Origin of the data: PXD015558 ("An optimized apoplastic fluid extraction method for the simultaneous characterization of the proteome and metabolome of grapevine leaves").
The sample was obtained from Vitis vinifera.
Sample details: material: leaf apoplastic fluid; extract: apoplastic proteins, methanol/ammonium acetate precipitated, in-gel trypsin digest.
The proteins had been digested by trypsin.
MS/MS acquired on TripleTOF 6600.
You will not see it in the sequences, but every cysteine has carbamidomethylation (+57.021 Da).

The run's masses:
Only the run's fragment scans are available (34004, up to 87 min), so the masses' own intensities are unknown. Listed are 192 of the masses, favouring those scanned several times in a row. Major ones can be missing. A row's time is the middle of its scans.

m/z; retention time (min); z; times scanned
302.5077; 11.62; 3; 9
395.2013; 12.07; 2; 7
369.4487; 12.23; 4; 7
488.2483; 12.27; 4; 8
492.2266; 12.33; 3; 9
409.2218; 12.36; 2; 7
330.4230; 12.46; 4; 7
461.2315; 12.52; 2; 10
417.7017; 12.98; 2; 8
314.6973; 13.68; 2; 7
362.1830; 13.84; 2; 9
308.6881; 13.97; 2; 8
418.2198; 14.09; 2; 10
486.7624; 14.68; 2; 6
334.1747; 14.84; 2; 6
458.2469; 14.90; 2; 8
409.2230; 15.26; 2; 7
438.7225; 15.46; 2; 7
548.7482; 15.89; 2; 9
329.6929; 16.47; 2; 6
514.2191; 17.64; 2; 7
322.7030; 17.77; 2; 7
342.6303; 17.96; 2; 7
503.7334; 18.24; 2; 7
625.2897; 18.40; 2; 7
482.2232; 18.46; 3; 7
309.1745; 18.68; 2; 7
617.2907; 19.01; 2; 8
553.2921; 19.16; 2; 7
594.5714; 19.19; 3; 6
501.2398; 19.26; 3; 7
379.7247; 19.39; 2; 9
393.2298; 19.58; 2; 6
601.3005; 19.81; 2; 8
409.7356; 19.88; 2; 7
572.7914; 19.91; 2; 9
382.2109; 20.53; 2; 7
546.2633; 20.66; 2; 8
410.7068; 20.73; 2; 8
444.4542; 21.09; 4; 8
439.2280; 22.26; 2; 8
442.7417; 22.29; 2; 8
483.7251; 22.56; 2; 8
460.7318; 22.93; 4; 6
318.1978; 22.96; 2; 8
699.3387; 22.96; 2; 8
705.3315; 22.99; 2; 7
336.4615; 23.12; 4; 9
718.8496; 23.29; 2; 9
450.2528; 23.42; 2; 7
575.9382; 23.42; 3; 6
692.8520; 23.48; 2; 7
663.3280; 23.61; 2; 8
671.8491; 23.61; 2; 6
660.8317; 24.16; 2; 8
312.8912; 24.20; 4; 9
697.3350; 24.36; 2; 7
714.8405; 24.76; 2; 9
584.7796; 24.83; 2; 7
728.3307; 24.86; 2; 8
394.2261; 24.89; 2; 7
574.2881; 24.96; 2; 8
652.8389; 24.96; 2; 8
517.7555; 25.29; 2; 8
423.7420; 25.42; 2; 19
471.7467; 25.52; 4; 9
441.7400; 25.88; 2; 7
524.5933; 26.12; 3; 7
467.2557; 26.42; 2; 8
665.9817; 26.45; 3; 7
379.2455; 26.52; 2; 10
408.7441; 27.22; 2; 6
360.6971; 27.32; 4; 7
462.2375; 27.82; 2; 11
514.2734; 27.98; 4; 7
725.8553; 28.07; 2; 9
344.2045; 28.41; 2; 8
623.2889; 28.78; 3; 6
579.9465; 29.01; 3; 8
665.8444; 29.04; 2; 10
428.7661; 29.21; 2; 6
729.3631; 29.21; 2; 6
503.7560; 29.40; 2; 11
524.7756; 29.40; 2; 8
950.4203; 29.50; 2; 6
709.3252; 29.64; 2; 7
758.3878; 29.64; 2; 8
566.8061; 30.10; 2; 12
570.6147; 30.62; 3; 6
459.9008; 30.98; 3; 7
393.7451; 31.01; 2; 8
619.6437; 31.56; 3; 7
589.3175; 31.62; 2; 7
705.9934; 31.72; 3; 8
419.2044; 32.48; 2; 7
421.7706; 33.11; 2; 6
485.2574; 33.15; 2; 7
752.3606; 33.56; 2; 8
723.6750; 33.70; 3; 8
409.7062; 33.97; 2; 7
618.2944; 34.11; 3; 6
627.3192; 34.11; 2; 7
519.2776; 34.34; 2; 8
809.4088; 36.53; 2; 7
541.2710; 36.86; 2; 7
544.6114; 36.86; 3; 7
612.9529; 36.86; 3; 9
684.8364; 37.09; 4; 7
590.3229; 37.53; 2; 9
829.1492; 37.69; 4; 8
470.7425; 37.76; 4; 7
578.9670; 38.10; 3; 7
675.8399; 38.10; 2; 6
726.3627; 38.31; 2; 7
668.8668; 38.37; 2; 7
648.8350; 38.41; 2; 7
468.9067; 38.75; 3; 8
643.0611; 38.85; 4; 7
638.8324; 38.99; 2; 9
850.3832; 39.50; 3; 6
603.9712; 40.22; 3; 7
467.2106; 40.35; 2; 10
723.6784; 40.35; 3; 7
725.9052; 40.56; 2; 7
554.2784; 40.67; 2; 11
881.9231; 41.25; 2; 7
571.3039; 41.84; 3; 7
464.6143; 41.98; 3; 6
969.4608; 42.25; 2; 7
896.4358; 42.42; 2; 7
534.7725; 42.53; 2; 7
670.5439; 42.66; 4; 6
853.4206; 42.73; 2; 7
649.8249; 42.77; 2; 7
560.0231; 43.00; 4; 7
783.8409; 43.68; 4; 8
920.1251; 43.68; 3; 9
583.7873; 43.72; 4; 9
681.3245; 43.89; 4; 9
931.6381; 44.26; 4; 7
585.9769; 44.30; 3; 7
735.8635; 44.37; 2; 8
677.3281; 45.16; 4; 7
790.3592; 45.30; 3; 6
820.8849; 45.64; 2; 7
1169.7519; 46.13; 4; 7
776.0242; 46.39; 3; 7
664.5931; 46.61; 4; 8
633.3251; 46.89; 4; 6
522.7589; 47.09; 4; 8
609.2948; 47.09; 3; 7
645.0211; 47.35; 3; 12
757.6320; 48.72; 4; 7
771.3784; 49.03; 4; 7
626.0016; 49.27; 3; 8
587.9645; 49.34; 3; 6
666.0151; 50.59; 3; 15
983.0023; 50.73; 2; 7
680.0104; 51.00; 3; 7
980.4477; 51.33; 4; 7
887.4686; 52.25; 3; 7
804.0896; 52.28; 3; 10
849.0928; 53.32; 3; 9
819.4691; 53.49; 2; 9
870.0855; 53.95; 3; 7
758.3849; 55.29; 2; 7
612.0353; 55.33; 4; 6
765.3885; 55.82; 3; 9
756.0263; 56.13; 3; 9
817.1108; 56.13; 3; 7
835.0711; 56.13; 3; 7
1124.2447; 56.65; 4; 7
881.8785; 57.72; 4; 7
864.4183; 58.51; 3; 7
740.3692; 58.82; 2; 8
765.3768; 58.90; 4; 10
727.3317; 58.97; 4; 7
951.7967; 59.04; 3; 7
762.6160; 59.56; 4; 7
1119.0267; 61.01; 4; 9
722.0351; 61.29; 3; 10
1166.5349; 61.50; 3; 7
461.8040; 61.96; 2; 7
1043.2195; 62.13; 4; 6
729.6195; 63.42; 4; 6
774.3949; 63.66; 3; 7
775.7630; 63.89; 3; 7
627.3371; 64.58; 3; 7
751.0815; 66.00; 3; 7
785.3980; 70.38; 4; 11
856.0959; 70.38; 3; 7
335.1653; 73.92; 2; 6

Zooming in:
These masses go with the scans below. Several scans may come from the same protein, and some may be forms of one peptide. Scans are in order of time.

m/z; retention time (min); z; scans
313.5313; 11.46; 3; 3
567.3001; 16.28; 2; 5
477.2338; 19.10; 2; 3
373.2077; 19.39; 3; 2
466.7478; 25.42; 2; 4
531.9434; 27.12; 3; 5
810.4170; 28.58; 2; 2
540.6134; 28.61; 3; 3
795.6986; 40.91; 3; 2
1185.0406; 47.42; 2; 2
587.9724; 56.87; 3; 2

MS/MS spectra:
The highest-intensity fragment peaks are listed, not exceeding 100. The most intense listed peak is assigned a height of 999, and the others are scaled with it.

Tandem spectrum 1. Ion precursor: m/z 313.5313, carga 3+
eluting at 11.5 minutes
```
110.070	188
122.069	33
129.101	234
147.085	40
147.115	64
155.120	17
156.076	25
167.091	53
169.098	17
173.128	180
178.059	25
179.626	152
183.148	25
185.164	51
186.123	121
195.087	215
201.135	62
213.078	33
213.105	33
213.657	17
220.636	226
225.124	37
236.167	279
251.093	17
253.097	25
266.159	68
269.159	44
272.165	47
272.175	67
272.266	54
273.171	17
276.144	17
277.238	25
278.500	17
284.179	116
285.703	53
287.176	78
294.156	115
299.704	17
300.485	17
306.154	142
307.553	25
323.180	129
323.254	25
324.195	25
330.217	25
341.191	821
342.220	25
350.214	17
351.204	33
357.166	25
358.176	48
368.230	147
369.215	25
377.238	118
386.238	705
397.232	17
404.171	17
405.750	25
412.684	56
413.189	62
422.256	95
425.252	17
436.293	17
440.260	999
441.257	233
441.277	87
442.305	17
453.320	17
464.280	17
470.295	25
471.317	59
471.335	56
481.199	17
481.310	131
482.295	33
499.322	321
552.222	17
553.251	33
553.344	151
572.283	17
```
What it could be:
- GKTVIVGHK: 0.99
Source protein: Pectinesterase (PME35_0, A0A438BTM2)
Matched peaks: 147.115: y1+; 284.179: y2+; 341.191: y3+; 440.260: y4+; 220.636: y4++; 553.344: y5+; 377.238: y7++; 441.277: y8++; 186.123: b2+; 287.176: b3+; 386.238: b4+; 499.322: b5+; 299.704: b6++; 129.101: y1-H2O+; 266.159: y2-H2O+; 323.180: y3-H2O+; 422.256: y4-H2O+; 169.098: b2-NH3+; 269.159: b3-H2O+; 368.230: b4-H2O+; 369.215: b4-NH3+; 481.310: b5-H2O+; 482.295: b5-NH3+; 471.335: a5+; 167.091: internal-GH-CO; 195.087: internal-GH; 294.156: internal-VGH; 442.305: internal-KTVI; 110.070: Imm-H; 441.257: y4+ isotope

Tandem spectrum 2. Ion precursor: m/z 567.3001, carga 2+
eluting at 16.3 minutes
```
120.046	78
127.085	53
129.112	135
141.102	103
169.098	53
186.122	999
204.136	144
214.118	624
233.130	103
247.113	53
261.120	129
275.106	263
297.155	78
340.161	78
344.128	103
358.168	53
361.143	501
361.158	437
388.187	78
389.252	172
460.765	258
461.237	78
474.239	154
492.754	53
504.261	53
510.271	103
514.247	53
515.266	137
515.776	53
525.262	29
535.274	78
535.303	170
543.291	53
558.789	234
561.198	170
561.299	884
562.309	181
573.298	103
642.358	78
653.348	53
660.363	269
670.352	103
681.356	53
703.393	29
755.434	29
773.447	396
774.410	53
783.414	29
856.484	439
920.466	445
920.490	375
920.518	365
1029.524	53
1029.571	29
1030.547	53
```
What it could be:
- NVM(+15.99)LVGDGKGK: 0.99
Source protein: Pectinesterase (PME35_0, A0A438BTM2)
Matched peaks: 204.136: y2+; 389.252: y4+; 504.261: y5+; 561.299: y6+; 660.363: y7+; 773.447: y8+; 920.490: y9+; 460.765: y9++; 510.271: y10++; 214.118: b2+; 361.158: b3+; 474.239: b4+; 573.298: b5+; 543.291: y6-H2O+; 642.358: y7-H2O+; 755.434: y8-H2O+; 856.484: y9-CH4SO+; 297.155: b3-CH4SO+; 344.128: b3-NH3+; 681.356: b7-CH4SO+; 186.122: a2+; 535.303: parent-CH4SO++; 558.789: parent-NH3++; 247.113: internal-VM(+15.99); 358.168: internal-GDGK; 562.309: y6+ isotope

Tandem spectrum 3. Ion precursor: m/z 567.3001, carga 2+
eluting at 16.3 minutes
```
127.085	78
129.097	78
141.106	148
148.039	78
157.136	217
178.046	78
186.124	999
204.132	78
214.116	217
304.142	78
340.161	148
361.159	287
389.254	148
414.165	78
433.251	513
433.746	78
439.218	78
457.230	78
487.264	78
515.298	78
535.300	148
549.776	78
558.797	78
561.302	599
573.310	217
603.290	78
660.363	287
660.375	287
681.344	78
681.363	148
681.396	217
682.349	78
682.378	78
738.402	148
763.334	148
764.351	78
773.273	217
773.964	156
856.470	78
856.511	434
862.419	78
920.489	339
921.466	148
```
Same precursor as scan 2 and at about the same time. Shared peaks include that scan's b2+, b3+, b5+, y2+, y4+, y6+, y7+ and y9+.
What it could be:
- NVM(+15.99)LVGDGKGK: 0.99
Source protein: Pectinesterase (PME35_0, A0A438BTM2)
Matched peaks: 204.132: y2+; 389.254: y4+; 561.302: y6+; 660.363: y7+; 920.489: y9+; 214.116: b2+; 361.159: b3+; 573.310: b5+; 487.264: y5-NH3+; 681.363: b7-CH4SO+; 457.230: b9-NH3++; 186.124: a2+; 535.300: parent-CH4SO++; 558.797: parent-NH3++; 682.378: b7-CH4SO+ isotope

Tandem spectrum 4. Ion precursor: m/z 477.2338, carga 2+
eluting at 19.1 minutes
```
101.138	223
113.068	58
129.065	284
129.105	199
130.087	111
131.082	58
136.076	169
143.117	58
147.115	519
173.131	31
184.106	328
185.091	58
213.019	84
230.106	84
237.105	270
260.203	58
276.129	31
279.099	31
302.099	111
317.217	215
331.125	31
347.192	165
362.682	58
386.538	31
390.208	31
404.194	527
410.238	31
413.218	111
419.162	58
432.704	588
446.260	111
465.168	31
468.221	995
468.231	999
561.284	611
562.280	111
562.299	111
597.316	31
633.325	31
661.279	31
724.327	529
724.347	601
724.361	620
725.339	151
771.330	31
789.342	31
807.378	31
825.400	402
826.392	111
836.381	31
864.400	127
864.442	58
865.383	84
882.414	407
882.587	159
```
What it could be:
- AGTYDEGLK: 0.99
Source protein: Pectinesterase (PME35_0, A0A438BTM2)
Matched peaks: 147.115: y1+; 260.203: y2+; 317.217: y3+; 446.260: y4+; 561.284: y5+; 724.347: y6+; 362.682: y6++; 825.400: y7+; 413.218: y7++; 882.414: y8+; 129.065: b2+; 230.106: b3+; 807.378: b8+; 129.105: y1-H2O+; 130.087: y1-NH3+; 404.194: y7-H2O++; 864.400: y8-H2O+; 865.383: y8-NH3+; 432.704: y8-H2O++; 789.342: b8-H2O+; 468.231: parent-H2O++; 279.099: internal-YD; 302.099: internal-DEG; 465.168: internal-YDEG; 136.076: Imm-Y; 562.280: y5+ isotope; 725.339: y6+ isotope; 826.392: y7+ isotope

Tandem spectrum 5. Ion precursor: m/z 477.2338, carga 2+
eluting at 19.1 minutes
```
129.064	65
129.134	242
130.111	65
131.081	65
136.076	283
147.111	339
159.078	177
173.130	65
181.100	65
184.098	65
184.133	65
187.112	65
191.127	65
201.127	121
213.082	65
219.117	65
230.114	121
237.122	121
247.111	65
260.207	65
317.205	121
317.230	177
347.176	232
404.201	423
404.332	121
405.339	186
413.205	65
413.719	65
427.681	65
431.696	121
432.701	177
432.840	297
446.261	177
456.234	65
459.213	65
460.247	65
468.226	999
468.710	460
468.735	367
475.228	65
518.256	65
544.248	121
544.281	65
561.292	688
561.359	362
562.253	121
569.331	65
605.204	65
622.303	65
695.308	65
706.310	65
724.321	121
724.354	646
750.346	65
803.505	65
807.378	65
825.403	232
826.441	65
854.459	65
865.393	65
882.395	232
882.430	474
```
The same precursor as scan 4 and at about the same time. Recurring here: that scan's b8+, y1+, y2+, y4+, y5+, y6+, y7+ and y8+.
What it could be:
- AGTYDEGLK: 0.99
Source protein: Pectinesterase (PME35_0, A0A438BTM2)
Matched peaks: 147.111: y1+; 260.207: y2+; 317.230: y3+; 446.261: y4+; 561.292: y5+; 724.354: y6+; 825.403: y7+; 413.205: y7++; 882.430: y8+; 129.064: b2+; 230.114: b3+; 807.378: b8+; 544.248: y5-NH3+; 404.201: y7-H2O++; 865.393: y8-NH3+; 432.701: y8-H2O++; 468.226: parent-H2O++; 468.710: parent-NH3++; 131.081: internal-GT-CO; 159.078: internal-GT; 136.076: Imm-Y; 468.735: parent-H2O++ isotope

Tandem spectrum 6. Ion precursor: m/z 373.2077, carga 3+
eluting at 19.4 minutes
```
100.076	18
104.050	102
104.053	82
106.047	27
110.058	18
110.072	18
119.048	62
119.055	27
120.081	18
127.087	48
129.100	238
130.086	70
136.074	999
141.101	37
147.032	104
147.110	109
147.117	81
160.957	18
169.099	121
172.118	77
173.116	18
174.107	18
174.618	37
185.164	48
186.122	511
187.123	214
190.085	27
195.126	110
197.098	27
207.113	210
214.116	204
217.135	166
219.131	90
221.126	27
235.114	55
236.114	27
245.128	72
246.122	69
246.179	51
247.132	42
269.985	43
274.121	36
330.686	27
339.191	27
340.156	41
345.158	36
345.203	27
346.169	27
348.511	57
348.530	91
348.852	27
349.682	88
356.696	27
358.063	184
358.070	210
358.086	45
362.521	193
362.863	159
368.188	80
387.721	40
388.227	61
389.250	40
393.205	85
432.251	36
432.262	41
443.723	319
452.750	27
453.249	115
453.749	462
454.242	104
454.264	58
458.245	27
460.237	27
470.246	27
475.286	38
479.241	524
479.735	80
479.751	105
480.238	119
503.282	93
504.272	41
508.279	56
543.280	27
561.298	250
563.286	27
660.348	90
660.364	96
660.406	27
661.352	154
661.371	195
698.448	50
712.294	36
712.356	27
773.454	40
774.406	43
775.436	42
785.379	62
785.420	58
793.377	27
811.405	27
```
Against scan 2, the neutral mass is about 15.98 Da lighter. Shared peaks include scan 2's b2+, y4+, y5+, y6+, y7+ and y8+. Shifted by that mass: scan 2's b4+ to 458.245.
What it could be:
- NVMLVGDGKGK: 0.99
Source protein: Pectinesterase (PME35_0, A0A438BTM2)
Matched peaks: 147.110: y1+; 389.250: y4+; 195.126: y4++; 504.272: y5+; 561.298: y6+; 660.364: y7+; 330.686: y7++; 773.454: y8+; 452.750: y9++; 214.116: b2+; 345.158: b3+; 458.245: b4+; 129.100: y1-H2O+; 130.086: y1-NH3+; 543.280: y6-H2O+; 197.098: b2-NH3+; 712.356: b7-NH3+; 186.122: a2+; 104.053: Imm-M

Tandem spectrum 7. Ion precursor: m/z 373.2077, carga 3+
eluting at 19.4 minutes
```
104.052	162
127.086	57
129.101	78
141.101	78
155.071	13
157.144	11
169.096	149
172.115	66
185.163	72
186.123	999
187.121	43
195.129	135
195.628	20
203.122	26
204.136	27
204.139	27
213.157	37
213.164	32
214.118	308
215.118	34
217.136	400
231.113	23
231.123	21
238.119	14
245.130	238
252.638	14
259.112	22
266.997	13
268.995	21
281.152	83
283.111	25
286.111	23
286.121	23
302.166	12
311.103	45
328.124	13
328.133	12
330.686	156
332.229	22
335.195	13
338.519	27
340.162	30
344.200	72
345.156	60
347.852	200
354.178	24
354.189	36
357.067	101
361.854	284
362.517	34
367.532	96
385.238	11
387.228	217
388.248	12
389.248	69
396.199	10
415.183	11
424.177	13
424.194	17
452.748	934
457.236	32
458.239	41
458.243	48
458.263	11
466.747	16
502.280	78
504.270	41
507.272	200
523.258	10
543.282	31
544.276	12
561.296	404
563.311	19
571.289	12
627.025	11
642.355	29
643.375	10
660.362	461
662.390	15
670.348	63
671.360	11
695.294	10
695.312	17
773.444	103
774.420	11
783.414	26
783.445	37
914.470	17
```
The same precursor as scan 6 and at about the same time. Recurring here: scan 6's y4+, y4++, y5+, y6+, y7+, y7++, y8+ and y9++.
What it could be:
- NVMLVGDGKGK: 0.99
Source protein: Pectinesterase (PME35_0, A0A438BTM2)
Matched peaks: 204.136: y2+; 332.229: y3+; 389.248: y4+; 195.129: y4++; 504.270: y5+; 252.638: y5++; 561.296: y6+; 281.152: y6++; 660.362: y7+; 330.686: y7++; 773.444: y8+; 387.228: y8++; 452.748: y9++; 302.166: y9+++; 502.280: y10++; 335.195: y10+++; 214.118: b2+; 345.156: b3+; 458.243: b4+; 914.470: b9+; 129.101: y1-H2O+; 543.282: y6-H2O+; 544.276: y6-NH3+; 642.355: y7-H2O+; 328.133: b3-NH3+; 186.123: a2+; 367.532: parent-NH3+++; 185.163: internal-LV-CO; 203.122: internal-VM-CO; 213.157: internal-LV; 217.136: internal-ML-CO; 231.113: internal-VM; 245.130: internal-ML; 344.200: internal-VML; 104.052: Imm-M; 195.628: y4++ isotope; 215.118: b2+ isotope

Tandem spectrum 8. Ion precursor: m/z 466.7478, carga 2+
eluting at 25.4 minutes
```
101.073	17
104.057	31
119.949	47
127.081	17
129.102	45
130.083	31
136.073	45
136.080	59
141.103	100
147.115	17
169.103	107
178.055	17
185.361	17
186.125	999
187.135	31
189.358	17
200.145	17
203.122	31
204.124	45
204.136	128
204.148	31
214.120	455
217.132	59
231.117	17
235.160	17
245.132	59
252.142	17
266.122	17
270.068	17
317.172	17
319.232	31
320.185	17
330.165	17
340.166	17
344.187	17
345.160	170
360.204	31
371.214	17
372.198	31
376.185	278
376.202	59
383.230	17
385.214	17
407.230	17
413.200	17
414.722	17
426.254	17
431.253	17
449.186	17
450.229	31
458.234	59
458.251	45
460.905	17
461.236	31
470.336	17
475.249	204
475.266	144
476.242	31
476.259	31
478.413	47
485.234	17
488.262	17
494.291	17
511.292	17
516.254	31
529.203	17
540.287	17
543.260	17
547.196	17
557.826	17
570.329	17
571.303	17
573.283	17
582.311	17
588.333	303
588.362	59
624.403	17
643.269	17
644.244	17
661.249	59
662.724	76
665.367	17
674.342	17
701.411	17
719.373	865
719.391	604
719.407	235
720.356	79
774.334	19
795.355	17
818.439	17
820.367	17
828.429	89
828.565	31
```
Compared with scan 6, the neutral mass is about 185.12 Da lighter. The peaks in common include scan 6's b2+, b3+, b4+ and y1+. Moved by the same mass: that scan's y4+ to 204.136 (y2+ here), y6+ to 376.185 (y4+ here), y7+ to 475.249 (y5+ here), y8+ to 588.333 (y6+ here).
What it could be:
- NVMLVGDGK: 0.99
Source protein: Pectinesterase (PME35_0, A0A438BTM2)
Matched peaks: 147.115: y1+; 204.136: y2+; 376.185: y4+; 475.249: y5+; 588.333: y6+; 719.373: y7+; 360.204: y7++; 818.439: y8+; 214.120: b2+; 345.160: b3+; 458.251: b4+; 129.102: y1-H2O+; 130.083: y1-NH3+; 570.329: y6-H2O+; 571.303: y6-NH3+; 540.287: b5-NH3+; 186.125: a2+; 317.172: a3+; 458.234: parent-NH3++; 203.122: internal-VM-CO; 231.117: internal-VM; 245.132: internal-ML; 385.214: internal-LVGD; 476.259: y5+ isotope

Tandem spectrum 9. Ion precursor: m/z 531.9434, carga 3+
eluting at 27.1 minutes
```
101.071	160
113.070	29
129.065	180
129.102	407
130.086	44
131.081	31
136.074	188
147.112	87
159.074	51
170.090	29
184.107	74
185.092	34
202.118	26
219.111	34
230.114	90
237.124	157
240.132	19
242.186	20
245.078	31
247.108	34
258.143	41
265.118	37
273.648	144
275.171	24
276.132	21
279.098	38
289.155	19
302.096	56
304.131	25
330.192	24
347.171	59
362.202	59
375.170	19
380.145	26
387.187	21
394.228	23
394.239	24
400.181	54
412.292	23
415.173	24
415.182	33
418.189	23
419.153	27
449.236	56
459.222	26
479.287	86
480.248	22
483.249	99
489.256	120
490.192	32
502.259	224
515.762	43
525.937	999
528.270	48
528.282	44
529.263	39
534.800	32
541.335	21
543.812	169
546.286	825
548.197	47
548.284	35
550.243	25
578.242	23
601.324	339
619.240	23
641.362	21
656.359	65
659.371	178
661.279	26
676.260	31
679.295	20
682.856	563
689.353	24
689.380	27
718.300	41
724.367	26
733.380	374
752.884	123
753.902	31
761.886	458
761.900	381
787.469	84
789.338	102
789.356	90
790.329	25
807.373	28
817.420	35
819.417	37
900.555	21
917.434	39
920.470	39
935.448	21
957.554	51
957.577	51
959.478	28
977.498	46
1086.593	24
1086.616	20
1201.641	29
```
Relative to scan 4, this peptide measures about 640.36 Da heavier. Recurring here: that scan's b2+, b3+ and y1+. Shifted by that mass, divided by the ion's charge: scan 4's y2+ to 900.555 (y8+ here), y3+ to 957.577 (y9+ here), y4+ to 1086.616 (y10+ here), y5+ to 1201.641 (y11+ here), y6++ to 682.856 (y12++ here).
What it could be:
- AGTYDEGLKIPSSQK: 0.99
Source protein: Pectinesterase (PME35_0, A0A438BTM2)
Matched peaks: 147.112: y1+; 275.171: y2+; 362.202: y3+; 449.236: y4+; 546.286: y5+; 273.648: y5++; 659.371: y6+; 330.192: y6++; 787.469: y7+; 394.239: y7++; 900.555: y8+; 957.577: y9+; 479.287: y9++; 1086.616: y10+; 543.812: y10++; 1201.641: y11+; 601.324: y11++; 682.856: y12++; 733.380: y13++; 489.256: y13+++; 761.886: y14++; 129.065: b2+; 230.114: b3+; 935.448: b9+; 724.367: b14++; 129.102: y1-H2O+; 130.086: y1-NH3+; 258.143: y2-NH3+; 528.282: y5-H2O+; 529.263: y5-NH3+; 641.362: y6-H2O+; 534.800: y10-H2O++; 752.884: y14-H2O++; 375.170: b4-H2O+; 490.192: b5-H2O+; 619.240: b6-H2O+; 676.260: b7-H2O+; 789.338: b8-H2O+; 917.434: b9-H2O+; 459.222: b9-H2O++; 515.762: b10-H2O++; 101.071: a2+; 202.118: a3+; 525.937: parent-H2O+++; 131.081: internal-GT-CO; 159.074: internal-GT; 185.092: internal-PS; 237.124: internal-TY-CO; 242.186: internal-LK; 245.078: internal-DE; 247.108: internal-TY-H2O; 265.118: internal-TY; 279.098: internal-YD; 302.096: internal-DEG; 380.145: internal-TYD; 400.181: internal-PSSQ; 412.292: internal-GLKI; 415.182: internal-DEGL; 136.074: Imm-Y; 790.329: b8-H2O+ isotope

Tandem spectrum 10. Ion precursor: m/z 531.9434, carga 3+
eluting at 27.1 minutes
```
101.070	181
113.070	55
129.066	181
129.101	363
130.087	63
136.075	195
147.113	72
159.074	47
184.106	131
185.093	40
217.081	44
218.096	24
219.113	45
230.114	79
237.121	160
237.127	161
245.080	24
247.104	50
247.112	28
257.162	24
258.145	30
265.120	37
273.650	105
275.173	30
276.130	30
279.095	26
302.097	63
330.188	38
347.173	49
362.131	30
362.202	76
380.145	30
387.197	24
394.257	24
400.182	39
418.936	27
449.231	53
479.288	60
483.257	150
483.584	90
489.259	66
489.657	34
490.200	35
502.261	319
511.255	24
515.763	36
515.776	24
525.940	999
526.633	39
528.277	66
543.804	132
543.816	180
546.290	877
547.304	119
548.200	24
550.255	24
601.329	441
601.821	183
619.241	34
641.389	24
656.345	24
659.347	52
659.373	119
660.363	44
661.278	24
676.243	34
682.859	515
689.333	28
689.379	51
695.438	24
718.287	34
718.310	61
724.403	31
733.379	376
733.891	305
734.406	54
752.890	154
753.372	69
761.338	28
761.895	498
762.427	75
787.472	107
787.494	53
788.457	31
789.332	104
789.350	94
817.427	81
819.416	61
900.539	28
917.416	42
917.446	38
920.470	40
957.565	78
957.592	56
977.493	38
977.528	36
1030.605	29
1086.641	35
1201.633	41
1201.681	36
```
The same precursor as scan 9 and at about the same time. The peaks in common include scan 9's y9++, y10++, y11+, y11++, y12++, y13++, y13+++ and y14++.
What it could be:
- AGTYDEGLKIPSSQK: 0.99
Source protein: Pectinesterase (PME35_0, A0A438BTM2)
Matched peaks: 147.113: y1+; 275.173: y2+; 362.202: y3+; 449.231: y4+; 546.290: y5+; 273.650: y5++; 659.373: y6+; 330.188: y6++; 787.472: y7+; 900.539: y8+; 957.565: y9+; 479.288: y9++; 1086.641: y10+; 543.816: y10++; 1201.633: y11+; 601.329: y11++; 682.859: y12++; 733.379: y13++; 489.259: y13+++; 761.895: y14++; 129.066: b2+; 230.114: b3+; 129.101: y1-H2O+; 130.087: y1-NH3+; 257.162: y2-H2O+; 258.145: y2-NH3+; 528.277: y5-H2O+; 752.890: y14-H2O++; 753.372: y14-NH3++; 490.200: b5-H2O+; 619.241: b6-H2O+; 676.243: b7-H2O+; 789.350: b8-H2O+; 917.446: b9-H2O+; 515.763: b10-H2O++; 101.070: a2+; 525.940: parent-H2O+++; 159.074: internal-GT; 185.093: internal-PS; 217.081: internal-DE-CO; 237.121: internal-TY-CO; 245.080: internal-DE; 247.112: internal-TY-H2O; 265.120: internal-TY; 279.095: internal-YD; 302.097: internal-DEG; 362.131: internal-TYD-H2O; 380.145: internal-TYD; 400.182: internal-PSSQ; 136.075: Imm-Y; 601.821: y11++ isotope; 733.891: y13++ isotope; 734.406: y13++ 2nd isotope

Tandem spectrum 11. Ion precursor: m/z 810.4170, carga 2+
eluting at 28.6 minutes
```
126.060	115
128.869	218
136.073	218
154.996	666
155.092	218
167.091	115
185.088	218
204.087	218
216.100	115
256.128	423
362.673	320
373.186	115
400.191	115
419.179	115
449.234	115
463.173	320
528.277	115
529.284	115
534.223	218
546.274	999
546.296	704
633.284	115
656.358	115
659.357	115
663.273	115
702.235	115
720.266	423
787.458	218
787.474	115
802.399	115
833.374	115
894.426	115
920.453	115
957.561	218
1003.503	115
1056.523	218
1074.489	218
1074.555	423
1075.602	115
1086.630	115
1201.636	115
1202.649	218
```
Against scan 9, this peptide measures about 26.01 Da heavier. Shared peaks include scan 9's y4+, y5+, y6+, y7+, y9+, y10+ and y11+. Shifted by that mass: scan 9's b3+ to 256.128.
What it could be:
- (+26.02)-AGTYDEGLKIPSSQK: 0.85
Source protein: Pectinesterase (PME35_0, A0A438BTM2)
Matched peaks: 449.234: y4+; 546.296: y5+; 659.357: y6+; 787.474: y7+; 957.561: y9+; 1086.630: y10+; 1201.636: y11+; 256.128: b3+; 419.179: b4+; 534.223: b5+; 663.273: b6+; 720.266: b7+; 833.374: b8+; 1074.555: b10+; 528.277: y5-H2O+; 1056.523: b10-H2O+; 529.284: b10-NH3++; 185.088: internal-PS; 216.100: internal-SQ; 136.073: Imm-Y

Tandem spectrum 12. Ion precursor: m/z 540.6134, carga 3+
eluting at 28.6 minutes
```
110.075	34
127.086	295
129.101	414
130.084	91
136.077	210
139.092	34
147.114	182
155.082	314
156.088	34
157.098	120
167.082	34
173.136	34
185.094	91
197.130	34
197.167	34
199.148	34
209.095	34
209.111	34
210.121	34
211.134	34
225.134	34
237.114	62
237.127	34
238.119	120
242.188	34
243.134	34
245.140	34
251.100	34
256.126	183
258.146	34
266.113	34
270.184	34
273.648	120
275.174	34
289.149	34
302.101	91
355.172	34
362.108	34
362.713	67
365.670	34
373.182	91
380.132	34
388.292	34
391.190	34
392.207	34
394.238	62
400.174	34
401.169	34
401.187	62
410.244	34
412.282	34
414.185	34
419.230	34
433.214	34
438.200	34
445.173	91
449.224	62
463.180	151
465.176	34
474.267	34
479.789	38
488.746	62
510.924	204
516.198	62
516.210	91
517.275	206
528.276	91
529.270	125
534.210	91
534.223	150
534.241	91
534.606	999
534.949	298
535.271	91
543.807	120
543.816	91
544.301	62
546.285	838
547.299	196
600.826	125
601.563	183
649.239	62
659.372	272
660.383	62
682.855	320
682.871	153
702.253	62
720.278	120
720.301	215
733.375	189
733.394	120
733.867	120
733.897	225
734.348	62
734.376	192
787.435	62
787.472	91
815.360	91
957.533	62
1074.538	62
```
The same neutral mass as scan 11, in a different charge state and at about the same time. Shared peaks include scan 11's b3+, b5+, b7+, b10+, y4+, y5+, y6+ and y7+.
What it could be:
- (+26.02)-AGTYDEGLKIPSSQK: 0.90
Source protein: Pectinesterase (PME35_0, A0A438BTM2)
Matched peaks: 147.114: y1+; 275.174: y2+; 449.224: y4+; 546.285: y5+; 273.648: y5++; 659.372: y6+; 787.472: y7+; 394.238: y7++; 543.807: y10++; 682.855: y12++; 733.375: y13++; 155.082: b2+; 256.126: b3+; 534.223: b5+; 720.278: b7+; 1074.538: b10+; 129.101: y1-H2O+; 130.084: y1-NH3+; 258.146: y2-NH3+; 528.276: y5-H2O+; 529.270: y5-NH3+; 238.119: b3-H2O+; 401.187: b4-H2O+; 516.210: b5-H2O+; 702.253: b7-H2O+; 815.360: b8-H2O+; 127.086: a2+; 534.606: parent-H2O+++; 534.949: parent-NH3+++; 157.098: internal-PS-CO; 167.082: internal-PS-H2O; 185.094: internal-PS; 242.188: internal-LK; 302.101: internal-DEG; 136.077: Imm-Y; 156.088: b2+ isotope; 544.301: y10++ isotope; 660.383: y6+ isotope; 733.867: y13++ isotope; 734.376: y13++ 2nd isotope

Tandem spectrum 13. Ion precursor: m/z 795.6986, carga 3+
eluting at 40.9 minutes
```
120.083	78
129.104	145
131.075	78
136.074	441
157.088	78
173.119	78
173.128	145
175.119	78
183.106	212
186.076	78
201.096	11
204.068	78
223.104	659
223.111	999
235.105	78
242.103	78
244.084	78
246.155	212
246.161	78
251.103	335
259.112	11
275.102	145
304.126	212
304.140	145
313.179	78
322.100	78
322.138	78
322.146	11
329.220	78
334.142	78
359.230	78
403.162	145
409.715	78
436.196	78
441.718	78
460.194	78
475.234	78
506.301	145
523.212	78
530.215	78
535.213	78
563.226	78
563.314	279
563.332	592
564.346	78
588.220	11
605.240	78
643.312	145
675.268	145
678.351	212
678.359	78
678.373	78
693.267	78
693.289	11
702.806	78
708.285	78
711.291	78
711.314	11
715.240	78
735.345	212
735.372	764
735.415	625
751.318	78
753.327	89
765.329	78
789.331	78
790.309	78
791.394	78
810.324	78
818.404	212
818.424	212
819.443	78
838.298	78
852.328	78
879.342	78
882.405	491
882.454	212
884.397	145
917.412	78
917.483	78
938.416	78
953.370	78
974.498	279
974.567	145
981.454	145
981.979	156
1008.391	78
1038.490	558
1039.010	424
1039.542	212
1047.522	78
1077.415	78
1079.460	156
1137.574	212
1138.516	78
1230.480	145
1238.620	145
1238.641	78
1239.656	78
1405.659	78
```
What it could be:
- SYAGGSSTYDSATVGVM(+15.99)GDGFIAR: 0.99
Source protein: a variant or close relative of Pectinesterase (PME35_0, A0A438BTM2)
Matched peaks: 175.119: y1+; 246.155: y2+; 359.230: y3+; 506.301: y4+; 563.332: y5+; 678.359: y6+; 735.372: y7+; 882.405: y8+; 441.718: y8++; 981.454: y9+; 1038.490: y10+; 1137.574: y11+; 1238.620: y12+; 251.103: b2+; 322.138: b3+; 436.196: b5+; 523.212: b6+; 711.291: b8+; 818.404: y8-CH4SO+; 409.715: y8-CH4SO++; 917.483: y9-CH4SO+; 974.498: y10-CH4SO+; 304.126: b3-H2O+; 693.289: b8-H2O+; 1230.480: b13-H2O+; 223.104: a2+; 120.083: Imm-F; 136.074: Imm-Y

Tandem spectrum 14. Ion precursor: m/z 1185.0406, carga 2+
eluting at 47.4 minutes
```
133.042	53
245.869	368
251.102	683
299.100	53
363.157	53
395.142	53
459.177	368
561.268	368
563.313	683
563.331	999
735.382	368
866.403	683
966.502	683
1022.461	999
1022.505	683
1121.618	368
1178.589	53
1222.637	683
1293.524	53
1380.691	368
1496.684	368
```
Relative to scan 13, the neutral mass is about 16.01 Da lighter. Shared peaks include that scan's b2+, y5+ and y7+. Moved by the same mass: scan 13's y8+ to 866.403, y10+ to 1022.505, y12+ to 1222.637.
What it could be:
- SYAGGSSTYDSATVGVMGDGFIAR: 0.90
Source protein: a variant or close relative of Pectinesterase (PME35_0, A0A438BTM2)
Matched peaks: 563.331: y5+; 735.382: y7+; 866.403: y8+; 1022.505: y10+; 1222.637: y12+; 1380.691: y14+; 251.102: b2+

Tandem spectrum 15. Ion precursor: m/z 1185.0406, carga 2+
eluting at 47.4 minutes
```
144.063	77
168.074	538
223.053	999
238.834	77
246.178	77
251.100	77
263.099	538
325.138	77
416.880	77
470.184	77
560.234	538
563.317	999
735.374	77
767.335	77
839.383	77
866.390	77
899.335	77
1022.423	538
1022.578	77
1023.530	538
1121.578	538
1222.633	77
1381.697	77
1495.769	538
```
Same precursor as scan 14 and at about the same time. The peaks in common include that scan's b2+, y5+, y7+, y8+ and y12+.
What it could be:
- SYAGGSSTYDSATVGVMGDGFIAR: 0.90
Source protein: a variant or close relative of Pectinesterase (PME35_0, A0A438BTM2)
Matched peaks: 563.317: y5+; 735.374: y7+; 866.390: y8+; 1121.578: y11+; 1222.633: y12+; 1495.769: y15+; 251.100: b2+

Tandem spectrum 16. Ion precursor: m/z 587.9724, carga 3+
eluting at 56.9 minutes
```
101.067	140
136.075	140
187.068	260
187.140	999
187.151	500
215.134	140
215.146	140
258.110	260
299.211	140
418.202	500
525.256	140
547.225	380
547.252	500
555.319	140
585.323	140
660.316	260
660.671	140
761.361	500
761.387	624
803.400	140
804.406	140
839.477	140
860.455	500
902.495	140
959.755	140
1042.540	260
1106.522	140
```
What it could be:
- TIGEALAM(+15.99)VVTLEGEGR: 0.99
Source protein: Pectinesterase (PME35_0, A0A438BTM2)
Matched peaks: 418.202: y4+; 547.252: y5+; 660.316: y6+; 761.387: y7+; 860.455: y8+; 1106.522: y10+; 215.134: b2+; 585.323: b6+; 803.400: b8+; 902.495: b9+; 1042.540: y10-CH4SO+; 187.140: a2+; 187.068: internal-GE; 258.110: internal-GEA; 804.406: b8+ isotope

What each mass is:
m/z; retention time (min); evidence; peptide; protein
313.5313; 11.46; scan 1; GKTVIVGHK; Pectinesterase (A0A438BTM2)
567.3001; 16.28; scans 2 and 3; NVM(+15.99)LVGDGKGK; Pectinesterase (A0A438BTM2)
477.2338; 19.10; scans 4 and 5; AGTYDEGLK; Pectinesterase (A0A438BTM2)
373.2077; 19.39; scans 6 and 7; NVMLVGDGKGK; Pectinesterase (A0A438BTM2)
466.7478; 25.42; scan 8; NVMLVGDGK; Pectinesterase (A0A438BTM2)
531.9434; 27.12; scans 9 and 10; AGTYDEGLKIPSSQK; Pectinesterase (A0A438BTM2)
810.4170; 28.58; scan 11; (+26.02)-AGTYDEGLKIPSSQK; Pectinesterase (A0A438BTM2)
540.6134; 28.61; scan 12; (+26.02)-AGTYDEGLKIPSSQK; Pectinesterase (A0A438BTM2)
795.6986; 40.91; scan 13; SYAGGSSTYDSATVGVM(+15.99)GDGFIAR; a variant or close relative of Pectinesterase (A0A438BTM2)
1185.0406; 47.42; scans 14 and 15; SYAGGSSTYDSATVGVMGDGFIAR; a variant or close relative of Pectinesterase (A0A438BTM2)
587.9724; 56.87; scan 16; TIGEALAM(+15.99)VVTLEGEGR; Pectinesterase (A0A438BTM2)

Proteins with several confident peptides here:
- Scans 1, 2, 3, 4, 5, 6, 7, 8, 9, 10, 11, 12, 13, 14, 15 and 16: 7 peptides of Pectinesterase (PME35_0, A0A438BTM2) or of its close relatives.